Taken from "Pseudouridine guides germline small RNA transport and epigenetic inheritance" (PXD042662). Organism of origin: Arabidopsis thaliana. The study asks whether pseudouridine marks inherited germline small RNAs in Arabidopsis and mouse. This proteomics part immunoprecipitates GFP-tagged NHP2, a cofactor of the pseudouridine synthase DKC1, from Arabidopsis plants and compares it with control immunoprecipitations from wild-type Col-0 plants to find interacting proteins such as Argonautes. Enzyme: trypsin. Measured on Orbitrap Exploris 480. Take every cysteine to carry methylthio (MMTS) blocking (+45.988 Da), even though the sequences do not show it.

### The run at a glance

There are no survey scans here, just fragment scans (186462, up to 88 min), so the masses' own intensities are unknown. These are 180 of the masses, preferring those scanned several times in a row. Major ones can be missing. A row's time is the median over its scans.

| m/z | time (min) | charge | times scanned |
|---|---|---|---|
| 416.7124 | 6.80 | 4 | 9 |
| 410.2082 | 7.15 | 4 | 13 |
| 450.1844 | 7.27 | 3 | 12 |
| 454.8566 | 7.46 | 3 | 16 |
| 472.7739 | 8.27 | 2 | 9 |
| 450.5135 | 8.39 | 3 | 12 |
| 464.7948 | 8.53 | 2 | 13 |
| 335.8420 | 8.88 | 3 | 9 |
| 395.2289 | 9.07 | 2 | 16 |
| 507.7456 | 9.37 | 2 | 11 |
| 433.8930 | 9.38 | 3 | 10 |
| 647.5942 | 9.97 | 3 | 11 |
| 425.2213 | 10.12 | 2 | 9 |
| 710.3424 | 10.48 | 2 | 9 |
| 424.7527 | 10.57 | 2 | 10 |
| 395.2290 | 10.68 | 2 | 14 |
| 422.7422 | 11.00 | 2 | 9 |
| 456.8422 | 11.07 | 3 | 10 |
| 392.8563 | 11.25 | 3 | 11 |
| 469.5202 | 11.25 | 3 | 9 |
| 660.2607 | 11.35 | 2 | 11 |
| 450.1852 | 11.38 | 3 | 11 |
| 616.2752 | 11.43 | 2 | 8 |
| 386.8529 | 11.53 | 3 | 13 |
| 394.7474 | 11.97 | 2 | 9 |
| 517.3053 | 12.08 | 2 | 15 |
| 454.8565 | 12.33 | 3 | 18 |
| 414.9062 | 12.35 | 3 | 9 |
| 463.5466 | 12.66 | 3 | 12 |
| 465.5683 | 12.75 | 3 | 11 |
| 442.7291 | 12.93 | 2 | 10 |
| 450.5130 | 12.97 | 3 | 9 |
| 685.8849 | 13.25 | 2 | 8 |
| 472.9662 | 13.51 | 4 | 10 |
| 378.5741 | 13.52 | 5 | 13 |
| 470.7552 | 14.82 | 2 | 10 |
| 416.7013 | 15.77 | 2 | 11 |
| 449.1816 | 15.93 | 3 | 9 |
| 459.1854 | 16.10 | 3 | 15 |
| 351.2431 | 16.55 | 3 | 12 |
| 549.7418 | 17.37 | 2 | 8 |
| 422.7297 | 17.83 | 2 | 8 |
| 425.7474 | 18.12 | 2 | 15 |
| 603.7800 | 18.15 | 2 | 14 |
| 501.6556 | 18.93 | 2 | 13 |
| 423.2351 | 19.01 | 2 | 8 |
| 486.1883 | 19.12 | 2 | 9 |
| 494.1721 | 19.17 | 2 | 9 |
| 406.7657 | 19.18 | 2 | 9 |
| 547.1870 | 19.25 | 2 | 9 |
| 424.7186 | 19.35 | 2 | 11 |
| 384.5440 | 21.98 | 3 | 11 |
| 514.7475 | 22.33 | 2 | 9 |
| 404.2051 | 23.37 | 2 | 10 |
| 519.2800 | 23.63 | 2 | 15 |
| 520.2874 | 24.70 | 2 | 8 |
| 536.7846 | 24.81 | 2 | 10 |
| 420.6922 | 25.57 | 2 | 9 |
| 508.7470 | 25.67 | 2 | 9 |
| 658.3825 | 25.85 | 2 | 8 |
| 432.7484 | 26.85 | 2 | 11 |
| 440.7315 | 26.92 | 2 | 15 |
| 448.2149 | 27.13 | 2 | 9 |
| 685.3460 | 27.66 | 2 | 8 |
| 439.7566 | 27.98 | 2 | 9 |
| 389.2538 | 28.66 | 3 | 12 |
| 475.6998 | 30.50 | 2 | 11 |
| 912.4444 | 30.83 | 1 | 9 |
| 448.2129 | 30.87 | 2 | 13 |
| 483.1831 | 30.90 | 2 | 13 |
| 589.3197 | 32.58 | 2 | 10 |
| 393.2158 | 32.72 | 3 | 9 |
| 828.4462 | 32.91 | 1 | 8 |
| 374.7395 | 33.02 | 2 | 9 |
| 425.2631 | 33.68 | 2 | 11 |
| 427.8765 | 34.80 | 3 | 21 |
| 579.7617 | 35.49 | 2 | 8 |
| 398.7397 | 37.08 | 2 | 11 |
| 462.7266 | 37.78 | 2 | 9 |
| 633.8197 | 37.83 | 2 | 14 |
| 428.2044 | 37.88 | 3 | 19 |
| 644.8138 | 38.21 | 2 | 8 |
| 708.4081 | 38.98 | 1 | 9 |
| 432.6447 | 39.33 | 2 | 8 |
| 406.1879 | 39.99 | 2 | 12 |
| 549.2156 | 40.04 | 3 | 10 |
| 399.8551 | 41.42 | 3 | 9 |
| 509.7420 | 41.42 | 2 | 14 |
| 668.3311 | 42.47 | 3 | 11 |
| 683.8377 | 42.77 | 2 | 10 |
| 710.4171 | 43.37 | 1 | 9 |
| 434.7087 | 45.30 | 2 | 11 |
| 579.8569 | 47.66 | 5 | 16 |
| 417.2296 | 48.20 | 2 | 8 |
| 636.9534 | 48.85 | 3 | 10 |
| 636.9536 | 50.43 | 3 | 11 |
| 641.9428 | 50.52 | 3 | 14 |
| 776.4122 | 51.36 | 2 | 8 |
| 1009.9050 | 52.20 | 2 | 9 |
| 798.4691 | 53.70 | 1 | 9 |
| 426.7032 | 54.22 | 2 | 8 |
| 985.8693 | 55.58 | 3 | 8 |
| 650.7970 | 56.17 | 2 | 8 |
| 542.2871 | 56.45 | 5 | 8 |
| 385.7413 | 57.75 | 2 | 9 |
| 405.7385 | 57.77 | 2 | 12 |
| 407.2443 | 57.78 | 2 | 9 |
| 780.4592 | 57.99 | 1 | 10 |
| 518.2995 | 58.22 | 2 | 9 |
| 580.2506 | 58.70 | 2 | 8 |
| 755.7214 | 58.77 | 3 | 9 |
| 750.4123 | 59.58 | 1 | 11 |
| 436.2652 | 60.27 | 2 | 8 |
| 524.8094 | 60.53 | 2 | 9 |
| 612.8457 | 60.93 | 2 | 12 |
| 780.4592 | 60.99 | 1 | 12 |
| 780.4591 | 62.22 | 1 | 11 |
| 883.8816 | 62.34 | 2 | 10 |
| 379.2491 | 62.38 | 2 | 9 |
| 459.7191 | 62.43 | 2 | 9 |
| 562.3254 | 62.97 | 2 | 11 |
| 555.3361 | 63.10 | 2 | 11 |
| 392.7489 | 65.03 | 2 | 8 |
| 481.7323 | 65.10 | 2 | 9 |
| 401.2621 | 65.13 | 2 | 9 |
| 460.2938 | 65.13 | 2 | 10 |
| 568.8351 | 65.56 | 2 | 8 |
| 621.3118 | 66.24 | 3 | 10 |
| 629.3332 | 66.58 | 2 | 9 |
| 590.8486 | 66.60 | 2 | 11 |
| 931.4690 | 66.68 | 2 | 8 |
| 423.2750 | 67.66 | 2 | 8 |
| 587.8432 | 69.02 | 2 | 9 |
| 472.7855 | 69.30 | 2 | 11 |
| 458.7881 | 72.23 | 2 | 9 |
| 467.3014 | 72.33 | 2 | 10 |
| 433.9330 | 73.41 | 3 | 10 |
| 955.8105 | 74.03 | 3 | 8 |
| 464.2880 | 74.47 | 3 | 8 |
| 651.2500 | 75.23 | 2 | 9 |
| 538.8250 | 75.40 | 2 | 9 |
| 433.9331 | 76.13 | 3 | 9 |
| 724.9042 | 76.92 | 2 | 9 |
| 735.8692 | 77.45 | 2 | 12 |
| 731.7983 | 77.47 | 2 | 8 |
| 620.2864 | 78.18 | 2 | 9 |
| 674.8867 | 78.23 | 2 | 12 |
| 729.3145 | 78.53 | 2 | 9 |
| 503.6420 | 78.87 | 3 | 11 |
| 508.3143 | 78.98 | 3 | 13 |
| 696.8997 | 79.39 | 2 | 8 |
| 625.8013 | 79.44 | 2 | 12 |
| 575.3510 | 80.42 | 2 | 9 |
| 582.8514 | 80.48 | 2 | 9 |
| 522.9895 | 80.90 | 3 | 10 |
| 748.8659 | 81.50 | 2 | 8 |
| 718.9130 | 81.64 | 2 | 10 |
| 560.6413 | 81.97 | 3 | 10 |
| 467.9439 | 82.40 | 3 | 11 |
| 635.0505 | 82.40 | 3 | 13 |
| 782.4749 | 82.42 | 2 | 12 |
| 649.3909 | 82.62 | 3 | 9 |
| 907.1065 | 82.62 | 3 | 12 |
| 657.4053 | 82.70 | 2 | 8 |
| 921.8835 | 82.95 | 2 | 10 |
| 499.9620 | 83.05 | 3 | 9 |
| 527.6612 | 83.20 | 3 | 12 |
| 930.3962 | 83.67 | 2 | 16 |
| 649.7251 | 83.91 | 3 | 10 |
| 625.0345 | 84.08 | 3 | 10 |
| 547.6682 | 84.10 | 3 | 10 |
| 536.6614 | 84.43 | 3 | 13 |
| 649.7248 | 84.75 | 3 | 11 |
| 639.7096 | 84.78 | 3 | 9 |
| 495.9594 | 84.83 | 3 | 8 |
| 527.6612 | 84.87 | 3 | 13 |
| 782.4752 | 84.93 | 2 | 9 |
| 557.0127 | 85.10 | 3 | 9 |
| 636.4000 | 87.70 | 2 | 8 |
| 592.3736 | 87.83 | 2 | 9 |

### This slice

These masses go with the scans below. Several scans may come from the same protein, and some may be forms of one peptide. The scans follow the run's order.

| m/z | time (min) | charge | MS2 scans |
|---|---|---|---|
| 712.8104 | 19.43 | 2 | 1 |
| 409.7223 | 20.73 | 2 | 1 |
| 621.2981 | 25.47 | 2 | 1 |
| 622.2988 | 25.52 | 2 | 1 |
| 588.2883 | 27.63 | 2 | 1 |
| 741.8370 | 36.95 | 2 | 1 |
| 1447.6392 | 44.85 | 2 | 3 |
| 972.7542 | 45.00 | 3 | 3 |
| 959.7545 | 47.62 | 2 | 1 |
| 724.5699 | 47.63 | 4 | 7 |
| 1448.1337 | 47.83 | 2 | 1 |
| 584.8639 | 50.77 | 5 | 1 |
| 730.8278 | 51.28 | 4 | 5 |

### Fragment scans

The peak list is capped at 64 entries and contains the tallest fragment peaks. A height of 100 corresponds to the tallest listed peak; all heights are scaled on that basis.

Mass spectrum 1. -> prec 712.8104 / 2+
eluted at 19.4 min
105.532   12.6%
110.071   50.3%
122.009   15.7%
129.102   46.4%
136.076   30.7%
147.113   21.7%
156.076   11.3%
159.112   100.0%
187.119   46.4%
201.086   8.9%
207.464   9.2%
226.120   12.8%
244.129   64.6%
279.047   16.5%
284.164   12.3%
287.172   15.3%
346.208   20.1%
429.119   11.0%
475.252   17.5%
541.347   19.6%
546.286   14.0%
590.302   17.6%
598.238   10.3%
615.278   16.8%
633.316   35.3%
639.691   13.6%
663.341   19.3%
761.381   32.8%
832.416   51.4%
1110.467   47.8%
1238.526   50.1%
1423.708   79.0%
First choice: SVGACEAQSAEGAAK
Estimated confidence: 99%
Annotated peaks: y1 at 147.113, y4 at 346.208, y5 at 475.252, y6 at 546.286, y7 at 633.316, y8 at 761.381, y9 at 832.416, y11 at 1110.467, y13 at 1238.526, b3 at 244.129, y1-H2O at 129.102, b3-H2O at 226.120, a2 at 159.112, internal EA at 201.086, internal CE at 279.047

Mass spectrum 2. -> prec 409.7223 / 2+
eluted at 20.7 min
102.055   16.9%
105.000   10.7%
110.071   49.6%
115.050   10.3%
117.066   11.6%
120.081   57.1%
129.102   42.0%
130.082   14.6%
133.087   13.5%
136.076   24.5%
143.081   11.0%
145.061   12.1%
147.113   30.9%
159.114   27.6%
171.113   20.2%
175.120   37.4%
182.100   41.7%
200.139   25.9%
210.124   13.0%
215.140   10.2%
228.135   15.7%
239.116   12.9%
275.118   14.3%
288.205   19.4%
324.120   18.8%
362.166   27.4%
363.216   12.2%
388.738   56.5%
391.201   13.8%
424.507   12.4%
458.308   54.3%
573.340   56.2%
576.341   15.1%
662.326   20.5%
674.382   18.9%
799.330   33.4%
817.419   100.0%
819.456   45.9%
First choice: GSTDGLLR
Estimated confidence: 90%
Annotated peaks: y1 at 175.120, y2 at 288.205, y4 at 458.308, y5 at 573.340, y6 at 674.382, b2 at 145.061, a2 at 117.066

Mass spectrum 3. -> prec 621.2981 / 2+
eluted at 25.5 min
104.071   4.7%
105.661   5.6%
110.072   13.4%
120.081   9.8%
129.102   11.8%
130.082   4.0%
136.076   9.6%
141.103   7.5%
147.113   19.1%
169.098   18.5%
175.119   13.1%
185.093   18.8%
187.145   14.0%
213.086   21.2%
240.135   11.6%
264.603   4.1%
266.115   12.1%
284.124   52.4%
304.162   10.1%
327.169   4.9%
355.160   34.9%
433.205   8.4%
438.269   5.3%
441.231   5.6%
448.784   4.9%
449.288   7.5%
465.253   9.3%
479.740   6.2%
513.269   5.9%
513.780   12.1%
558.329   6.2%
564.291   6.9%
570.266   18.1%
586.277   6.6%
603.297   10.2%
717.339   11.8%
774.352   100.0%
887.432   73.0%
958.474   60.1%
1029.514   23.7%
First choice: DPAALGFHEER
Estimated confidence: 99%
Annotated peaks: y1 at 175.119, y2 at 304.162, y3 at 433.205, y4 at 570.266, y5 at 717.339, y6 at 774.352, y7 at 887.432, y8 at 958.474, y8²⁺ at 479.740, y9 at 1029.514, b2 at 213.086, b3 at 284.124, b4 at 355.160, b3-H2O at 266.115, a2 at 185.093, a4 at 327.169, internal PA-CO at 141.103, internal PA at 169.098, internal PAA at 240.135, Imm-H at 110.072, Imm-F at 120.081

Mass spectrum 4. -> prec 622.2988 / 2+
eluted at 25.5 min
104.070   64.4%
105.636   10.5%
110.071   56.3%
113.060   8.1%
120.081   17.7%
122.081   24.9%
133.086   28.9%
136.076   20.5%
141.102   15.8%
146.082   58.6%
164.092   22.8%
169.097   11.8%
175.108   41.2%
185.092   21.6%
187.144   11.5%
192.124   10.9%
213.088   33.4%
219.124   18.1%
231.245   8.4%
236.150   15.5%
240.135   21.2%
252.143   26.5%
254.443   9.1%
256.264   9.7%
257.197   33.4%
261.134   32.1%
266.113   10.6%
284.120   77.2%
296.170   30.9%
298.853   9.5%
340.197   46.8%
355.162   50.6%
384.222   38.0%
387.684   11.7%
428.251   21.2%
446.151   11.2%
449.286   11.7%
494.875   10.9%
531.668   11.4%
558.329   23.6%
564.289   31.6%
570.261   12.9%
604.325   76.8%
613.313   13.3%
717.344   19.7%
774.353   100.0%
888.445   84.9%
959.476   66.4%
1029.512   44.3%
First choice: DPAALGFHEER with an M+2 precursor
Estimated confidence: 90%
Annotated peaks: y4 at 570.261, y5 at 717.344, y6 at 774.353, y6²⁺ at 387.684, y9 at 1029.512, b2 at 213.088, b3 at 284.120, b4 at 355.162, b3-H2O at 266.113, a2 at 185.092, internal PAA at 240.135, Imm-H at 110.071, Imm-F at 120.081

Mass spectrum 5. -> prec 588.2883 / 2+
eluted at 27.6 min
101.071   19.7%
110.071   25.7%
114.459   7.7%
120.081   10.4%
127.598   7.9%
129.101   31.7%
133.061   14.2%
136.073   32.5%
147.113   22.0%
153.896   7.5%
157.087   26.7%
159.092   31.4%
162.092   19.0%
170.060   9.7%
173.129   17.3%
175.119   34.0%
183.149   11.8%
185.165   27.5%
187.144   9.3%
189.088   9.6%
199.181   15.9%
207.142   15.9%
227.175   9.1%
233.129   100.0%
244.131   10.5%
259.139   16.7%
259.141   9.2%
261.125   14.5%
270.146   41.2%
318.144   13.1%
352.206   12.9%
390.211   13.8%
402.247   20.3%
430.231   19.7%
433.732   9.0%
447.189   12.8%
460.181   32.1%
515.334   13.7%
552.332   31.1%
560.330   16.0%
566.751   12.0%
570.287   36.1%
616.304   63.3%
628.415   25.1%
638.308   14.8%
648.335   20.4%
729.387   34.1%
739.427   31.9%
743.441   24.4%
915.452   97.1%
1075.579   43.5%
First choice: (+26.02)-AYGELPENTR
Estimated confidence: 85%
Annotated peaks: y1 at 175.119, y3 at 390.211, y5 at 616.304, y6 at 729.387, y8 at 915.452, b2 at 261.125, b3 at 318.144, b4 at 447.189, y2-NH3 at 259.141, a2 at 233.129

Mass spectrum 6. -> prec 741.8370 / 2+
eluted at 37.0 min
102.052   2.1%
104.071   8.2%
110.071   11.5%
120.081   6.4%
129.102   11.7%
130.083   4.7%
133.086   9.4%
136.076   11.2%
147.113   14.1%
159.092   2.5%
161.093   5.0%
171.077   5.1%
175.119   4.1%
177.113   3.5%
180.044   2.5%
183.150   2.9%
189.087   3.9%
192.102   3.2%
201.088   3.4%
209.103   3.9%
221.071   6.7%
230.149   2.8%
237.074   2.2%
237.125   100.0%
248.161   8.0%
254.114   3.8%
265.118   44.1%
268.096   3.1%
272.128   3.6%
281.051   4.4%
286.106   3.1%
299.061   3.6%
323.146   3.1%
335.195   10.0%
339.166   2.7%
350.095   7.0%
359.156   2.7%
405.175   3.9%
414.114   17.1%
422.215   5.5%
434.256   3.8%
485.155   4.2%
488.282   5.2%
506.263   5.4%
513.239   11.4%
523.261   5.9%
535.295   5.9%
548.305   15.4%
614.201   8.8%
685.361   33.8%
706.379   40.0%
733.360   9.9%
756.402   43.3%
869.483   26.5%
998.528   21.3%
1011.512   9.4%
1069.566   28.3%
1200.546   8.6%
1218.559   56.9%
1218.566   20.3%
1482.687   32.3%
First choice: TYCAEIAHNVSTK
Estimated confidence: 99%
Annotated peaks: y1 at 147.113, y2 at 248.161, y3 at 335.195, y4 at 434.256, y5 at 548.305, y6 at 685.361, y7 at 756.402, y8 at 869.483, y9 at 998.528, y10 at 1069.566, y10²⁺ at 535.295, y11 at 1218.559, b2 at 265.118, b3 at 414.114, b4 at 485.155, b5 at 614.201, y1-H2O at 129.102, y2-H2O at 230.149, y11-H2O at 1200.546, a2 at 237.125, internal ST-CO at 161.093, internal ST-H2O at 171.077, internal ST at 189.087, internal AE at 201.088, internal AH at 209.103, internal AHN at 323.146, internal AHNV at 422.215, Imm-H at 110.071, Imm-Y at 136.076

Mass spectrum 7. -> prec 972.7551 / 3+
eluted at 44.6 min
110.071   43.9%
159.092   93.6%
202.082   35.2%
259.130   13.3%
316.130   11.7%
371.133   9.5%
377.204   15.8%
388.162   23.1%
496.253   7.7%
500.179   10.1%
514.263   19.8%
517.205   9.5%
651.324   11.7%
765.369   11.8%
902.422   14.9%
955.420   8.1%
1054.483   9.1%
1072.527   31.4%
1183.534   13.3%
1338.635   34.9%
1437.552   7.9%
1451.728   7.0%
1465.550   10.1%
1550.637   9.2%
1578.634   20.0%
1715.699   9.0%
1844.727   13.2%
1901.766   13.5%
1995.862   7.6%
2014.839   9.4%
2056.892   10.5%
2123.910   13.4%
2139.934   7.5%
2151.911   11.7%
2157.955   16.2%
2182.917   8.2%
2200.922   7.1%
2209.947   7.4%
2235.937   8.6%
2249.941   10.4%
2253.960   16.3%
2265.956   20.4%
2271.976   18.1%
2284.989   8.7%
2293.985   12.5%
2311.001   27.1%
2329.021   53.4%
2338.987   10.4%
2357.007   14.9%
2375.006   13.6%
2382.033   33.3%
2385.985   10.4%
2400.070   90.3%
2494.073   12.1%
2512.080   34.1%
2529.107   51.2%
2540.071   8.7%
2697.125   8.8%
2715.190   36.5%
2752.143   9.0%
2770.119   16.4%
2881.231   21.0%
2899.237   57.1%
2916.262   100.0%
First choice: no confident match

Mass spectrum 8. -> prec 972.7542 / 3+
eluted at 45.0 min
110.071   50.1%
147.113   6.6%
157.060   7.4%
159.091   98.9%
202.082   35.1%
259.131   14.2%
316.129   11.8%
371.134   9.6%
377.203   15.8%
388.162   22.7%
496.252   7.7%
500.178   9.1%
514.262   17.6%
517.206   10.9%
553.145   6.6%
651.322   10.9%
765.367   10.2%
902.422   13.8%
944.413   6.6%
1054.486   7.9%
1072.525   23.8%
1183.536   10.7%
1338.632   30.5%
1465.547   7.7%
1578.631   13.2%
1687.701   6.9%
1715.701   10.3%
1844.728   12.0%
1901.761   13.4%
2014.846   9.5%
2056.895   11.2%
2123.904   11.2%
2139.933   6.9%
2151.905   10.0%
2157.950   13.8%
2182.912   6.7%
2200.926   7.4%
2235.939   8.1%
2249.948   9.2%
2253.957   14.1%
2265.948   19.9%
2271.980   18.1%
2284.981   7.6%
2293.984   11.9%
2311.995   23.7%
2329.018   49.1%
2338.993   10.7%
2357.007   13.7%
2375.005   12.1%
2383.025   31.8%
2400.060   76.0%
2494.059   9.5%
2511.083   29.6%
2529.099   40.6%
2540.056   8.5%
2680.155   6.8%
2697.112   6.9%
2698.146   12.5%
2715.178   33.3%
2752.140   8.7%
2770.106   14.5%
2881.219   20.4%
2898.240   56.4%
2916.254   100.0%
First choice: no confident match

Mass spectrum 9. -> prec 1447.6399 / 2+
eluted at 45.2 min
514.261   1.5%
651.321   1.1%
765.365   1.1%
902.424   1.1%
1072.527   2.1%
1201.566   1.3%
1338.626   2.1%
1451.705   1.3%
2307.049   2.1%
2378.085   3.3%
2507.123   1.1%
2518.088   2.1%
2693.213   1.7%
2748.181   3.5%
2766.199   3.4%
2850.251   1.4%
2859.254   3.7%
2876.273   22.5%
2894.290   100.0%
First choice: SNWEAGNTFTCSVLHEGLHNHHTEK
Estimated confidence: 99%
Annotated peaks: y4 at 514.261, y5 at 651.321, y6 at 765.365, y7 at 902.424, y9 at 1072.527, y10 at 1201.566, y11 at 1338.626, y12 at 1451.705, y20 at 2307.049, y21 at 2378.085, y22 at 2507.123, y23 at 2693.213, b22 at 2518.088, b24 at 2748.181, parent at 2894.290

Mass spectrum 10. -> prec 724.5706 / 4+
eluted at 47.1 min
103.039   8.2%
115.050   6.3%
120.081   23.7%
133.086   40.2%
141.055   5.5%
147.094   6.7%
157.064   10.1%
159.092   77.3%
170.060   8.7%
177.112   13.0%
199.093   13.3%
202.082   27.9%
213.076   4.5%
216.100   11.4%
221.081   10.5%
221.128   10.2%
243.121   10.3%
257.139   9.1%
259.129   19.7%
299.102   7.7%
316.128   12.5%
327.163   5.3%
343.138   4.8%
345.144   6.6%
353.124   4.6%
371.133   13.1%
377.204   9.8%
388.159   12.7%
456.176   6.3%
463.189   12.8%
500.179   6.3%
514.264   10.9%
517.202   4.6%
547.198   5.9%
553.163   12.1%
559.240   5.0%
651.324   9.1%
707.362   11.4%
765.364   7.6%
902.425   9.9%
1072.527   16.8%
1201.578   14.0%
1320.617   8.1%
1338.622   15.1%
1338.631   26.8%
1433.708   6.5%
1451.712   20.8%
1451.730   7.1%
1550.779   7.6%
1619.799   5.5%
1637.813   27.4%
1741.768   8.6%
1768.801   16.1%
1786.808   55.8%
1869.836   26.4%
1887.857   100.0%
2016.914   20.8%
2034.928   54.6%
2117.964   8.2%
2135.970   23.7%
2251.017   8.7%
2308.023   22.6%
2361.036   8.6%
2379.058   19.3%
Relative to scan 9, this peptide measures about 0.99 Da heavier. The peaks in common include scan 9's y4, y5, y6, y7, y9, y10, y11 and y12. Shifted by that mass: scan 9's y20 to 2308.023, y21 to 2379.058.
First choice: SNWEAGN(+0.98)TFTCSVLHEGLHNHHTEK
Estimated confidence: 80%
Lower-ranked matches: SNWEAGNTFTCSVLHEGLHNHHTEK with an M+1 precursor (confidence 15%)
The extra dalton could be deamidation or an isotope peak.
Annotated peaks for the leading candidate: y3 at 377.204, y4 at 514.264, y5 at 651.324, y6 at 765.364, y7 at 902.425, y9 at 1072.527, y10 at 1201.578, y11 at 1338.631, y12 at 1451.712, y13 at 1550.779, y14 at 1637.813, y15 at 1786.808, y16 at 1887.857, y17 at 2034.928, y18 at 2135.970, y19 at 2251.017, y20 at 2308.023, y21 at 2379.058, b2 at 202.082, b3 at 388.159, b4 at 517.202, y2-NH3 at 259.129, y11-H2O at 1320.617, y12-H2O at 1433.708, y14-H2O at 1619.799, y15-H2O at 1768.801, y16-H2O at 1869.836, y17-H2O at 2016.914, y18-H2O at 2117.964, y21-H2O at 2361.036, b3-NH3 at 371.133, b4-NH3 at 500.179, internal WE at 316.128, Imm-F at 120.081, Imm-W at 159.092

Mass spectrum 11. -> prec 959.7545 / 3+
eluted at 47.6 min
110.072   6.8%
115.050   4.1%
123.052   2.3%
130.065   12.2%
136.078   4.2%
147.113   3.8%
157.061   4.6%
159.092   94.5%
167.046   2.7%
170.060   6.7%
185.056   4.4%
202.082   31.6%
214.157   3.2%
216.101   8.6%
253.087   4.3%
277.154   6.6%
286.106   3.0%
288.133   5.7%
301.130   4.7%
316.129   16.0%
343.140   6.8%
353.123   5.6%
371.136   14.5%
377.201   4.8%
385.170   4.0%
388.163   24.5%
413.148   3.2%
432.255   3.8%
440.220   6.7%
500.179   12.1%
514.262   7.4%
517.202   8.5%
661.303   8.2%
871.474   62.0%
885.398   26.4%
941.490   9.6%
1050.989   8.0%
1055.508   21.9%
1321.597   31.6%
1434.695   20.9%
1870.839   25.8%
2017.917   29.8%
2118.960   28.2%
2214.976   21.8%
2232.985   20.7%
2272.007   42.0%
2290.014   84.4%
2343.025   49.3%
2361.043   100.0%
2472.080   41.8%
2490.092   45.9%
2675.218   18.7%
Compared with scan 9, the neutral mass is about 17.02 Da lighter. Recurring here: scan 9's y4. Moved by the same mass: scan 9's y7 to 885.398, y9 to 1055.508, y11 to 1321.597, y12 to 1434.695, y20 to 2290.014.
First choice: SNWEAGNTFTCSVLHEGLHN(-17.03)HHTEK
Estimated confidence: 70%
Annotated peaks: y1 at 147.113, y3 at 377.201, y4 at 514.262, y7 at 885.398, y9 at 1055.508, y11 at 1321.597, y11²⁺ at 661.303, y12 at 1434.695, y16 at 1870.839, y17 at 2017.917, y18 at 2118.960, y19 at 2232.985, y20 at 2290.014, y21 at 2361.043, y22 at 2490.092, b2 at 202.082, b3 at 388.163, b4 at 517.202, y18-H2O²⁺ at 1050.989, y19-H2O at 2214.976, y20-H2O at 2272.007, y21-H2O at 2343.025, y22-H2O at 2472.080, b2-NH3 at 185.056, b3-NH3 at 371.136, b4-NH3 at 500.179, internal WE-CO at 288.133, internal NW at 301.130, internal WE at 316.129, Imm-H at 110.072, Imm-W at 159.092

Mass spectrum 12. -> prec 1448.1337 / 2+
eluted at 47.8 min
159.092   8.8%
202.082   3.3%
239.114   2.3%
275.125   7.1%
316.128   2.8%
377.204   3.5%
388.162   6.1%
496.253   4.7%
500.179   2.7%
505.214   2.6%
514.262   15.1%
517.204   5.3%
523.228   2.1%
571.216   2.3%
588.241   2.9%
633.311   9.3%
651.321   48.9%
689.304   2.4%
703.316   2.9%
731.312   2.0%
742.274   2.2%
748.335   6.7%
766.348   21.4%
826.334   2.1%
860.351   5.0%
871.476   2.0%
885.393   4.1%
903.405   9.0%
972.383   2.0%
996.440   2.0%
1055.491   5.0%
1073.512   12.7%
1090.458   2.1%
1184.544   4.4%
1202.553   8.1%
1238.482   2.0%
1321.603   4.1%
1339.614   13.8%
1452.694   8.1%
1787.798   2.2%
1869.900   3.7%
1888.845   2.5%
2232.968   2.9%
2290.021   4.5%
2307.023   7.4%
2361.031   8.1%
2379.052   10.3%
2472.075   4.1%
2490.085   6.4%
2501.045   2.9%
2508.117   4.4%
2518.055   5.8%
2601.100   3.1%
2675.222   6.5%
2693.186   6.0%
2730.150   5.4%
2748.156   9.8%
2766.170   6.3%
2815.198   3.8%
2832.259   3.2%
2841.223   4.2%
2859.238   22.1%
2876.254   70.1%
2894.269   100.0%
Compared with scan 9, this peptide measures about 0.99 Da heavier. Shared peaks include scan 9's y4 and y5. Shifted by that mass: that scan's y6 to 766.348, y7 to 903.405, y9 to 1073.512, y10 to 1202.553, y11 to 1339.614.
First choice: SNWEAGNTFTCSVLHEGLHN(+0.98)HHTEK
Estimated confidence: 99%
Annotated peaks: y3 at 377.204, y4 at 514.262, y5 at 651.321, y6 at 766.348, y7 at 903.405, y9 at 1073.512, y10 at 1202.553, y11 at 1339.614, y12 at 1452.694, y15 at 1787.798, y16 at 1888.845, y21 at 2379.052, y22 at 2508.117, b2 at 202.082, b3 at 388.162, b4 at 517.204, b5 at 588.241, b8 at 860.351, y4-H2O at 496.253, y5-H2O at 633.311, y6-H2O at 748.335, y7-H2O at 885.393, y10-H2O at 1184.544, y11-H2O at 1321.603, y20-H2O at 2290.021, y21-H2O at 2361.031, y22-H2O at 2490.085, b4-NH3 at 500.179, b5-NH3 at 571.216, b7-NH3 at 742.274, b10-H2O at 1090.458, b22-H2O at 2501.045, internal HT at 239.114, internal HH at 275.125, internal WE at 316.128, internal HHTE at 505.214, Imm-W at 159.092

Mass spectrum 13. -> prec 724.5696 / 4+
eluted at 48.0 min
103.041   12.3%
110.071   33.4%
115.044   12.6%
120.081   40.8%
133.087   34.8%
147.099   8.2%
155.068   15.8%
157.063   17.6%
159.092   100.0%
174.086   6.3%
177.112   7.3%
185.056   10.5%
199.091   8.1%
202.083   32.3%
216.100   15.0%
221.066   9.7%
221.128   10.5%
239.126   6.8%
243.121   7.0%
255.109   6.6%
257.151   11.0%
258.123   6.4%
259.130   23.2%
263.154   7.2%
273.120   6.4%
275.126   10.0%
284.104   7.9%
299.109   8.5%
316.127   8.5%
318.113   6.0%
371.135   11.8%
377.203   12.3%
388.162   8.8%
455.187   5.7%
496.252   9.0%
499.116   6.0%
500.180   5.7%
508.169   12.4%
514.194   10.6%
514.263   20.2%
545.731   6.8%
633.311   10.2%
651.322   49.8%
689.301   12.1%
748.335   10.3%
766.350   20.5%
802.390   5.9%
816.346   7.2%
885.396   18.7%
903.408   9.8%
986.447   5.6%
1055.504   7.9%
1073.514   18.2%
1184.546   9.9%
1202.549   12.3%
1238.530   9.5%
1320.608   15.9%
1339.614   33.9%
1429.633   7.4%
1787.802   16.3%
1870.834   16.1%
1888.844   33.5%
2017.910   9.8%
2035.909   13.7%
The same neutral mass as scan 12, in a different charge state and at about the same time. Recurring here: scan 12's y5, y6, y7, y9, y10, y11, y15 and y16.
First choice: SNWEAGNTFTCSVLHEGLHN(+0.98)HHTEK
Estimated confidence: 99%
Annotated peaks: y3 at 377.203, y4 at 514.263, y5 at 651.322, y6 at 766.350, y7 at 903.408, y9 at 1073.514, y10 at 1202.549, y11 at 1339.614, y15 at 1787.802, y16 at 1888.844, y17 at 2035.909, b2 at 202.083, b3 at 388.162, y2-NH3 at 259.130, y4-H2O at 496.252, y5-H2O at 633.311, y6-H2O at 748.335, y7-H2O at 885.396, y9-H2O at 1055.504, y10-H2O at 1184.546, y16-H2O at 1870.834, y17-H2O at 2017.910, b2-NH3 at 185.056, b3-NH3 at 371.135, b4-NH3 at 500.180, a2 at 174.086, internal GNT-H2O at 255.109, internal GNT at 273.120, internal HH at 275.126, internal WE at 316.127, Imm-H at 110.071, Imm-F at 120.081, Imm-W at 159.092

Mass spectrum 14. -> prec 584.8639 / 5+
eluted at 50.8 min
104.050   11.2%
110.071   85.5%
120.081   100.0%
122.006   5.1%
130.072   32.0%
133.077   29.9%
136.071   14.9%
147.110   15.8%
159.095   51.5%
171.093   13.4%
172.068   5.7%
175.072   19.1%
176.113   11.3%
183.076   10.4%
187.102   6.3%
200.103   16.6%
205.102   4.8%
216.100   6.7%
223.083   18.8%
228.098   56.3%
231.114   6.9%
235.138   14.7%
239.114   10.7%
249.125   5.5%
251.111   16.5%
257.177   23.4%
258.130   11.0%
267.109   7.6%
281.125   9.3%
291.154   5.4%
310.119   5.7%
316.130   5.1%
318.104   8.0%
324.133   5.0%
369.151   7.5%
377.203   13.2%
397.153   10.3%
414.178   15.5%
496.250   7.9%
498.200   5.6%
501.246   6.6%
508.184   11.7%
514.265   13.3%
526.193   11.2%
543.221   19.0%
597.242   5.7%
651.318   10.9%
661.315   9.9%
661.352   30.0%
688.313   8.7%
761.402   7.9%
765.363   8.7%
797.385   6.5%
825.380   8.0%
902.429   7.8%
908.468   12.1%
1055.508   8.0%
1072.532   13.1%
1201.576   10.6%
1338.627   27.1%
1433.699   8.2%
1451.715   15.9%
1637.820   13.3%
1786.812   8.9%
Compared with scan 9, the neutral mass is about 26.02 Da heavier. Recurring here: that scan's y4, y5, y6, y7, y9, y10, y11 and y12.
First choice: (+26.02)-SNWEAGNTFTCSVLHEGLHNHHTEK
Estimated confidence: 85%
Annotated peaks: y3 at 377.203, y4 at 514.265, y5 at 651.318, y6 at 765.363, y7 at 902.429, y9 at 1072.532, y10 at 1201.576, y11 at 1338.627, y12 at 1451.715, y14 at 1637.820, y15 at 1786.812, b2 at 228.098, b3 at 414.178, b4 at 543.221, y4-H2O at 496.250, y4-NH3²⁺ at 249.125, y9-NH3 at 1055.508, y11-NH3²⁺ at 661.315, y12-H2O at 1433.699, b3-NH3 at 397.153, b4-NH3 at 526.193, a2 at 200.103, internal NT at 216.100, internal HT at 239.114, internal HE at 267.109, internal WE at 316.130, internal HEG at 324.133, Imm-H at 110.071, Imm-F at 120.081

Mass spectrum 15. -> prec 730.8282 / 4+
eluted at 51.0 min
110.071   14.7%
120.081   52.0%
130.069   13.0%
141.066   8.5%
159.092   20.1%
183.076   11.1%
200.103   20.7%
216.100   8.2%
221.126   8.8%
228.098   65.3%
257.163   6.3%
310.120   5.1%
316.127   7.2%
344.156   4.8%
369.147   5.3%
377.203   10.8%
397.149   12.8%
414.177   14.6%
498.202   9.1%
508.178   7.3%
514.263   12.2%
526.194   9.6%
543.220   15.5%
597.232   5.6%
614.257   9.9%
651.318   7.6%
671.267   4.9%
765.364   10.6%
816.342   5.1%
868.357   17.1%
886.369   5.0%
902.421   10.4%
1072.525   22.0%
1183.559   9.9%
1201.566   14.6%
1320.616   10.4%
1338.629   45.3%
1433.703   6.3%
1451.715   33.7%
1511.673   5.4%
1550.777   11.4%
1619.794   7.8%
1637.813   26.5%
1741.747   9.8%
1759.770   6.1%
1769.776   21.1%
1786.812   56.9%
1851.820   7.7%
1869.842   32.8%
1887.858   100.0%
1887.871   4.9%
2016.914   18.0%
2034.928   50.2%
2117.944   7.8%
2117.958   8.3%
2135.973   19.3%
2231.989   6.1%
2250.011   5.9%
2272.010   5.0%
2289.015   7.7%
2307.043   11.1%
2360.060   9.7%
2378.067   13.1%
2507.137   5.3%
Same neutral mass as scan 14, at another charge and at about the same time. Shared peaks include that scan's y6, y7, y9, y10, y11, y12, y14 and y15.
First choice: (+26.02)-SNWEAGNTFTCSVLHEGLHNHHTEK
Estimated confidence: 85%
Annotated peaks: y3 at 377.203, y4 at 514.263, y5 at 651.318, y6 at 765.364, y7 at 902.421, y9 at 1072.525, y10 at 1201.566, y11 at 1338.629, y12 at 1451.715, y13 at 1550.777, y14 at 1637.813, y15 at 1786.812, y16 at 1887.858, y17 at 2034.928, y18 at 2135.973, y19 at 2250.011, y20 at 2307.043, y21 at 2378.067, y22 at 2507.137, b2 at 228.098, b3 at 414.177, b4 at 543.220, b5 at 614.257, b8 at 886.369, y2-NH3²⁺ at 130.069, y10-H2O at 1183.559, y11-H2O at 1320.616, y12-H2O at 1433.703, y14-H2O at 1619.794, y15-NH3 at 1769.776, y16-H2O at 1869.842, y17-H2O at 2016.914, y18-H2O at 2117.958, y19-H2O at 2231.989, y20-H2O at 2289.015, y21-H2O at 2360.060, b3-NH3 at 397.149, b4-NH3 at 526.194, b5-NH3 at 597.232, b8-H2O at 868.357, a2 at 200.103, internal NT at 216.100, internal WE at 316.127, internal AGNT at 344.156, Imm-H at 110.071, Imm-F at 120.081, Imm-W at 159.092

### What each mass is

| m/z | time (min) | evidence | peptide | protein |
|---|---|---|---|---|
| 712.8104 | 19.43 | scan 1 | SVGACEAQSAEGAAK | REC2 |
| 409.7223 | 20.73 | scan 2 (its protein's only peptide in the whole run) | GSTDGLLR | At4g11521 (rests on one peptide) |
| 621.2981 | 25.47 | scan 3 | DPAALGFHEER | REC2 |
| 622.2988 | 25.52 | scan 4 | DPAALGFHEER with an M+2 precursor | REC2 |
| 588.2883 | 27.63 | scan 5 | (+26.02)-AYGELPENTR | MXH1.2 |
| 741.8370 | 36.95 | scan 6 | TYCAEIAHNVSTK | RPL32A |
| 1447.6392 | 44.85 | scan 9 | SNWEAGNTFTCSVLHEGLHNHHTEK | - |
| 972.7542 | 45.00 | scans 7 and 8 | unlabelled | - |
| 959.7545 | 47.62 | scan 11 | SNWEAGNTFTCSVLHEGLHN(-17.03)HHTEK (uncertain) | - |
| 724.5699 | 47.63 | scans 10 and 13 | SNWEAGNTFTCSVLHEGLHN(+0.98)HHTEK | - |
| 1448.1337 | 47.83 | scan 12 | SNWEAGNTFTCSVLHEGLHN(+0.98)HHTEK | - |
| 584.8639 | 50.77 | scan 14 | (+26.02)-SNWEAGNTFTCSVLHEGLHNHHTEK | - |
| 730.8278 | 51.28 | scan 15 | (+26.02)-SNWEAGNTFTCSVLHEGLHNHHTEK | - |

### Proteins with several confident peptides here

- Scans 1, 3 and 4: 2 peptides of Protein REDUCED CHLOROPLAST COVERAGE 2 (REC2, F4JKH6). These scans cover residues 175-189 and 408-418 of its 1819 residues.